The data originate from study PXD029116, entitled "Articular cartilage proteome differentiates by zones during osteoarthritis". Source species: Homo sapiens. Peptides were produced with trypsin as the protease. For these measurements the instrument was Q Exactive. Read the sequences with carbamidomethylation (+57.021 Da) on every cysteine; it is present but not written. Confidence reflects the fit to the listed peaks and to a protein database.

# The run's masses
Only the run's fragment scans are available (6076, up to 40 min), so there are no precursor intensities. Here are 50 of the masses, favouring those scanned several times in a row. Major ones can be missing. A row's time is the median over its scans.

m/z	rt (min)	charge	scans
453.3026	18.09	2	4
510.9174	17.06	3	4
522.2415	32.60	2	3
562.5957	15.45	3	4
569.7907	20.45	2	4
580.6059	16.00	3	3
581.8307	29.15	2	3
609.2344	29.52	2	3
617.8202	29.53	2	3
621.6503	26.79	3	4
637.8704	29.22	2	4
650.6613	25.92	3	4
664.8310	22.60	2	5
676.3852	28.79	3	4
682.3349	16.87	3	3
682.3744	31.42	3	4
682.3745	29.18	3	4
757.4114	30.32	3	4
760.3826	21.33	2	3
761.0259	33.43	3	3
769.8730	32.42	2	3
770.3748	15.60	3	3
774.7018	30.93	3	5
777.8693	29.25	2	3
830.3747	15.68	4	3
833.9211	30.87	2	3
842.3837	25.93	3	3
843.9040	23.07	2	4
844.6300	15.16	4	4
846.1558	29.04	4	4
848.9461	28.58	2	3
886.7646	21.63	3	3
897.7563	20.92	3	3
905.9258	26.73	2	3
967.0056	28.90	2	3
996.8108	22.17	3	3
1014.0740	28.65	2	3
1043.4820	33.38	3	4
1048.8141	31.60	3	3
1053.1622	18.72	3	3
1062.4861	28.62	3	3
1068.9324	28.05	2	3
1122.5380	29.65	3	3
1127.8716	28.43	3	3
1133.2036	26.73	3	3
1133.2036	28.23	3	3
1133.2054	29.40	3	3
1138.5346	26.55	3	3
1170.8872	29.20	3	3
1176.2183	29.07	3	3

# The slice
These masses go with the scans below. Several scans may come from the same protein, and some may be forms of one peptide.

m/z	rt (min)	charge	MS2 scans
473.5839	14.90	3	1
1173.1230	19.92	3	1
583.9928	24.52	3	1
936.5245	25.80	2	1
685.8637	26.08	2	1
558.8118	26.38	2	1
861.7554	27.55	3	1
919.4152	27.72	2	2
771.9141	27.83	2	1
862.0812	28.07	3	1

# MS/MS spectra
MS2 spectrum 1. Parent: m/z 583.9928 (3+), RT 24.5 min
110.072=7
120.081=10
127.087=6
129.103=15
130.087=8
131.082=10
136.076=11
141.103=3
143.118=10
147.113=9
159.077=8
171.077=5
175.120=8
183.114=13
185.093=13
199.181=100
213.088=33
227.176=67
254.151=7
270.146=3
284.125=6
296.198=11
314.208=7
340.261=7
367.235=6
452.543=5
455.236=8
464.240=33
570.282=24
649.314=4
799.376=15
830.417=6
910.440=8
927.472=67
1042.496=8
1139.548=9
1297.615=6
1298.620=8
Candidate sequences:
  LLIISAPDPSNRYYK: 99%
Source protein: Sushi repeat-containing protein SRPX2 (SRPX2, O60687)
Annotated peaks: 147.113 y1, 830.417 y6, 927.472 y7, 464.240 y7^2+, 1042.496 y8, 1139.548 y9, 570.282 y9^2+, 1297.615 y11, 649.314 y11^2+, 227.176 b2, 340.261 b3, 129.103 y1-H2O, 130.087 y1-NH3, 910.440 y7-NH3, 455.236 y7-H2O^2+, 199.181 a2, 131.082 internal SA-CO, 159.077 internal SA, 185.093 internal PS, 213.088 internal PD, 284.125 internal APD, 296.198 internal IIS-H2O, 314.208 internal IIS, 136.076 Y immonium, 1298.620 y11 M+1

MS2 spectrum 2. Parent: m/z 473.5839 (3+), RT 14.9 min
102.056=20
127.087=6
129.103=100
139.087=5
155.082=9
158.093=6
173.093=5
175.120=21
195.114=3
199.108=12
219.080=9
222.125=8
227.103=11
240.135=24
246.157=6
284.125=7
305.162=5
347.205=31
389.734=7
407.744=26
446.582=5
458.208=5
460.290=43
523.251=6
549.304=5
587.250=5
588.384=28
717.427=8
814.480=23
Candidate sequences:
  EKM[+15.9949]AEPEKLTAR: 99%
Source protein: Sushi repeat-containing protein SRPX2 (SRPX2, O60687)
Annotated peaks: 175.120 y1, 246.157 y2, 347.205 y3, 460.290 y4, 588.384 y5, 717.427 y6, 814.480 y7, 407.744 y7^2+, 158.093 y1-NH3, 240.135 b2-H2O, 458.208 b4-H2O, 587.250 b5-H2O, 102.056 a1, 155.082 internal TA-H2O, 173.093 internal TA, 199.108 internal EP-CO, 219.080 internal M[+15.9949]A, 227.103 internal EP

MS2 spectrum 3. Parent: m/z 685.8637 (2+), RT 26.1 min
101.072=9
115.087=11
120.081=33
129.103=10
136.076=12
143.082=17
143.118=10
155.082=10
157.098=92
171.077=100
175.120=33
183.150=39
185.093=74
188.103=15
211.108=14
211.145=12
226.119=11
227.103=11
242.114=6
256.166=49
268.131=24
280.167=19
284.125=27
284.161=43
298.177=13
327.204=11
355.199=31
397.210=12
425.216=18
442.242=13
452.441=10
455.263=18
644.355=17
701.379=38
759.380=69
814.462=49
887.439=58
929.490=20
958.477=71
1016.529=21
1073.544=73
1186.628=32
Candidate sequences:
  SPLGSDLGPQMLR: 99%
Source protein: Cartilage oligomeric matrix protein (COMP, P49747)
Annotated peaks: 175.120 y1, 644.355 y5, 701.379 y6, 814.462 y7, 929.490 y8, 1016.529 y9, 1073.544 y10, 1186.628 y11, 185.093 b2, 298.177 b3, 355.199 b4, 280.167 b3-H2O, 157.098 a2, 327.204 a4, 155.082 internal GP, 183.150 internal PL-CO, 211.145 internal PL, 226.119 internal PQ, 101.072 Q immonium

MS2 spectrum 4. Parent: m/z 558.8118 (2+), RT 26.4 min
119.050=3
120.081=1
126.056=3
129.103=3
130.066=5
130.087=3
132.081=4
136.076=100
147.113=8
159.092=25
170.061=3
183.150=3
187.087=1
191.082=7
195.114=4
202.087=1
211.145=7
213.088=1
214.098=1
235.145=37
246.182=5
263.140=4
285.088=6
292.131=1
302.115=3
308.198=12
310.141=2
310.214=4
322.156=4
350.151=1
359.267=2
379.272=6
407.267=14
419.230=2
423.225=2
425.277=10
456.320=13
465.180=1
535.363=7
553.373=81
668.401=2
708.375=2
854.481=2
Candidate sequences:
  VYWDPPLVK: 99%
Source protein: Sushi repeat-containing protein SRPX2 (SRPX2, O60687)
Annotated peaks: 147.113 y1, 246.182 y2, 359.267 y3, 456.320 y4, 553.373 y5, 668.401 y6, 854.481 y7, 263.140 b2, 129.103 y1-H2O, 130.087 y1-NH3, 419.230 y7-NH3^2+, 235.145 a2, 183.150 internal PL-CO, 195.114 internal PP, 211.145 internal PL, 213.088 internal DP, 302.115 internal WD, 308.198 internal PPL, 310.141 internal DPP, 310.214 internal PLV, 322.156 internal YW-CO, 350.151 internal YW, 407.267 internal PPLV, 423.225 internal DPPL, 465.180 internal YWD, 136.076 Y immonium, 159.092 W immonium

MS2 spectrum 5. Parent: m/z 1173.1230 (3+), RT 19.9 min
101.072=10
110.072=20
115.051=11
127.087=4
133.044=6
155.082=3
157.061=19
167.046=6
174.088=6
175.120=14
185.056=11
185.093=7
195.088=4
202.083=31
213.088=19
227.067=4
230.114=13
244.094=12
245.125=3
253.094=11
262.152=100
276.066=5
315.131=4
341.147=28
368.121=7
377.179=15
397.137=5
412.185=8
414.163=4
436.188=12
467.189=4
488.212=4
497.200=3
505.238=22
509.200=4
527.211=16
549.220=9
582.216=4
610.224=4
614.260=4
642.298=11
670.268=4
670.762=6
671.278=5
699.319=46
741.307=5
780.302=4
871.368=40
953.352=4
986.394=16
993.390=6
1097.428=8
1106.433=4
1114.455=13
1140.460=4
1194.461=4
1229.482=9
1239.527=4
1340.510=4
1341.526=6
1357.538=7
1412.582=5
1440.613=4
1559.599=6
Candidate sequences:
  SNPDQADVDHDFVGDACDSDQDQDGDGHQDSR: 99%
Source protein: Cartilage oligomeric matrix protein (COMP, P49747)
Annotated peaks: 175.120 y1, 262.152 y2, 377.179 y3, 505.238 y4, 642.298 y5, 699.319 y6, 871.368 y8, 436.188 y8^2+, 986.394 y9, 1114.455 y10, 1229.482 y11, 1357.538 y12, 1559.599 y14, 780.302 y14^2+, 953.352 y17^2+, 202.083 b2, 414.163 b4, 1194.461 b11, 671.278 b12^2+, 1440.613 b13, 245.125 y2-NH3, 488.212 y4-NH3, 1097.428 y10-NH3, 549.220 y10-NH3^2+, 1340.510 y12-NH3, 670.268 y12-H2O^2+, 670.762 y12-NH3^2+, 185.056 b2-NH3, 397.137 b4-NH3, 174.088 a2, 185.093 internal PD-CO, 195.088 internal GH, 213.088 internal PD, 244.094 internal DQ, 253.094 internal DH, 276.066 internal CD, 315.131 internal DQA, 341.147 internal PDQ, 368.121 internal DHD, 412.185 internal PDQA, 467.189 internal DVDH, 527.211 internal PDQAD, 101.072 Q immonium, 110.072 H immonium, 133.044 C(cam) immonium, 1341.526 y12-NH3 M+1

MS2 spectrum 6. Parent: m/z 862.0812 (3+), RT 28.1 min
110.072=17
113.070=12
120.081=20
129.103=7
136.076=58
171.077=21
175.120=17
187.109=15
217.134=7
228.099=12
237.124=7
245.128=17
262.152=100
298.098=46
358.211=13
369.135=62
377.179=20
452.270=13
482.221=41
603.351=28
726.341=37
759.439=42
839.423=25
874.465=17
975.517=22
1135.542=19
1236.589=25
Candidate sequences:
  CHALPFITSGTYTCTN[+0.9840]GVLLDSR: 99%
Source protein: Sushi repeat-containing protein SRPX2 (SRPX2, O60687)
Annotated peaks: 175.120 y1, 262.152 y2, 377.179 y3, 603.351 y5, 759.439 y7, 874.465 y8, 975.517 y9, 1135.542 y10, 1236.589 y11, 298.098 b2, 369.135 b3, 482.221 b4, 726.341 b6, 839.423 b7, 245.128 y2-NH3, 237.124 y4-NH3^2+, 358.211 internal LPF, 110.072 H immonium, 120.081 F immonium, 136.076 Y immonium

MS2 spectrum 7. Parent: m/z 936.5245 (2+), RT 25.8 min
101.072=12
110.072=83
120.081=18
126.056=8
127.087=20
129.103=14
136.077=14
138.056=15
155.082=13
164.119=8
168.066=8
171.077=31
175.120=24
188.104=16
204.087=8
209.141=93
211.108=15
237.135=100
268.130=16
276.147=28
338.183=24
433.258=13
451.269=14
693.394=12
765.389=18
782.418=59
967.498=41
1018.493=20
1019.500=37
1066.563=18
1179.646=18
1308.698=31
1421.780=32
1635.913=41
Candidate sequences:
  HVTIIELVGQPPQEVGR: 99%
Source protein: Sushi repeat-containing protein SRPX2 (SRPX2, O60687)
Annotated peaks: 175.120 y1, 782.418 y7, 967.498 y9, 1066.563 y10, 1179.646 y11, 1308.698 y12, 1421.780 y13, 1635.913 y15, 237.135 b2, 338.183 b3, 451.269 b4, 693.394 b6, 765.389 y7-NH3, 433.258 b4-H2O, 209.141 a2, 101.072 Q immonium, 110.072 H immonium

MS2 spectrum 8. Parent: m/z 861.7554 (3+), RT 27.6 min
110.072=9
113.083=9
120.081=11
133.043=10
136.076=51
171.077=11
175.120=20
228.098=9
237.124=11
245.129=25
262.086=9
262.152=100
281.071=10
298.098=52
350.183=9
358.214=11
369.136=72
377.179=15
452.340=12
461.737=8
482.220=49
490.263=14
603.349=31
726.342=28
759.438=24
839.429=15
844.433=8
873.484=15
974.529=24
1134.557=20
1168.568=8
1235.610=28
Against scan 6, the neutral mass is about 0.98 Da lighter. Shared peaks include that scan's b4, b6, b7, y1, y2, y3, y5 and y7. Shifted by that mass: that scan's y8 to 873.484, y9 to 974.529, y10 to 1134.557, y11 to 1235.610.
Candidate sequences:
  CHALPFITSGTYTCTNGVLLDSR: 99%
Source protein: Sushi repeat-containing protein SRPX2 (SRPX2, O60687)
Annotated peaks: 175.120 y1, 262.152 y2, 377.179 y3, 490.263 y4, 603.349 y5, 759.438 y7, 873.484 y8, 974.529 y9, 1134.557 y10, 1235.610 y11, 298.098 b2, 369.136 b3, 482.220 b4, 726.342 b6, 839.429 b7, 237.124 y4-NH3^2+, 461.737 b8-H2O^2+, 133.043 a1, 245.129 internal PF, 262.086 internal TC, 358.214 internal LPF, 110.072 H immonium, 120.081 F immonium, 136.076 Y immonium

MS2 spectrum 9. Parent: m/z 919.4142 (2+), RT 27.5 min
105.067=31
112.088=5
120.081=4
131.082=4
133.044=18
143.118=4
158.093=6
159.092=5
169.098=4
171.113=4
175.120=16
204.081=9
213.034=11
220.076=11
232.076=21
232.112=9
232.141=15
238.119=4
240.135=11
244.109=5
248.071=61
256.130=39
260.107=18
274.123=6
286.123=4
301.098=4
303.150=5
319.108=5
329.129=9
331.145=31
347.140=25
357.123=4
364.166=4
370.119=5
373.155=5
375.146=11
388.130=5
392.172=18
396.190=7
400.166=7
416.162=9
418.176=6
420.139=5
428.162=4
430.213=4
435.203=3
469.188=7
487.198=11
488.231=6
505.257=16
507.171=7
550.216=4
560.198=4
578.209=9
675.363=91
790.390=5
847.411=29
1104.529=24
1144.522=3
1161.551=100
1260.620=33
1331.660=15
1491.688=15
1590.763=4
Candidate sequences:
  SCVCAVGWAGN[+0.9840]GILCGR: 99%
Source protein: Cartilage oligomeric matrix protein (COMP, P49747)
Annotated peaks: 175.120 y1, 232.141 y2, 392.172 y3, 505.257 y4, 675.363 y6, 790.390 y7, 847.411 y8, 1104.529 y10, 1161.551 y11, 1260.620 y12, 1331.660 y13, 1491.688 y14, 1590.763 y15, 248.071 b2, 347.140 b3, 507.171 b4, 578.209 b5, 158.093 y1-NH3, 375.146 y3-NH3, 488.231 y4-NH3, 1144.522 y11-NH3, 329.129 b3-H2O, 560.198 b5-H2O, 220.076 a2, 550.216 a5, 143.118 internal AV-CO, 171.113 internal AV, 204.081 internal CA-CO, 232.076 internal CA, 232.112 internal CV-CO, 244.109 internal GW, 260.107 internal CV, 274.123 internal LC, 331.145 internal VCA, 420.139 internal CVC, 430.213 internal VCAV, 112.088 R-NH3 immonium, 133.044 C(cam) immonium, 159.092 W immonium

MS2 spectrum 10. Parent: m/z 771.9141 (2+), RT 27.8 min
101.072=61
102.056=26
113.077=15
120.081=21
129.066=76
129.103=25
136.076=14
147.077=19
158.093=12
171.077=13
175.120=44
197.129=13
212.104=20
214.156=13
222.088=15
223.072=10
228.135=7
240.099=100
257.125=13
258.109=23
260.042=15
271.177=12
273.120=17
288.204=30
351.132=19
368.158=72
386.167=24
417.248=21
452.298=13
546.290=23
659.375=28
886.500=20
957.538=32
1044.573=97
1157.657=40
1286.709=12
Candidate sequences:
  EQQLSANIIEELR: 99%
Source protein: Sushi repeat-containing protein SRPX2 (SRPX2, O60687)
Annotated peaks: 175.120 y1, 288.204 y2, 417.248 y3, 546.290 y4, 659.375 y5, 886.500 y7, 957.538 y8, 1044.573 y9, 1157.657 y10, 258.109 b2, 386.167 b3, 158.093 y1-NH3, 271.177 y2-NH3, 240.099 b2-H2O, 368.158 b3-H2O, 102.056 a1, 228.135 internal NI, 257.125 internal QQ, 273.120 internal SAN, 101.072 Q immonium

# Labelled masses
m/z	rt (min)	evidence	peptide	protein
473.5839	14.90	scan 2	EKM[+15.9949]AEPEKLTAR	SRPX2
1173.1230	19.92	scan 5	SNPDQADVDHDFVGDACDSDQDQDGDGHQDSR	COMP
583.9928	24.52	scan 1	LLIISAPDPSNRYYK	SRPX2
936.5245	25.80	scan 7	HVTIIELVGQPPQEVGR	SRPX2
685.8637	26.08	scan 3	SPLGSDLGPQMLR	COMP
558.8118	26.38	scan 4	VYWDPPLVK	SRPX2
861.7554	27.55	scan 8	CHALPFITSGTYTCTNGVLLDSR	SRPX2
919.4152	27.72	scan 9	SCVCAVGWAGN[+0.9840]GILCGR	COMP
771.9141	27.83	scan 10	EQQLSANIIEELR	SRPX2
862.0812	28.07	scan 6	CHALPFITSGTYTCTN[+0.9840]GVLLDSR	SRPX2

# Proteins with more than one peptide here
- Scans 1, 2, 4, 6, 7, 8 and 10: 6 peptides of Sushi repeat-containing protein SRPX2 (SRPX2, O60687). These scans cover residues 122-144, 191-211, 344-358, 375-391 and 394-406 of its 465 residues.
- Scans 3, 5 and 9: 3 peptides of Cartilage oligomeric matrix protein (COMP, P49747). These scans cover residues 24-36, 252-268 and 414-445 of its 757 residues.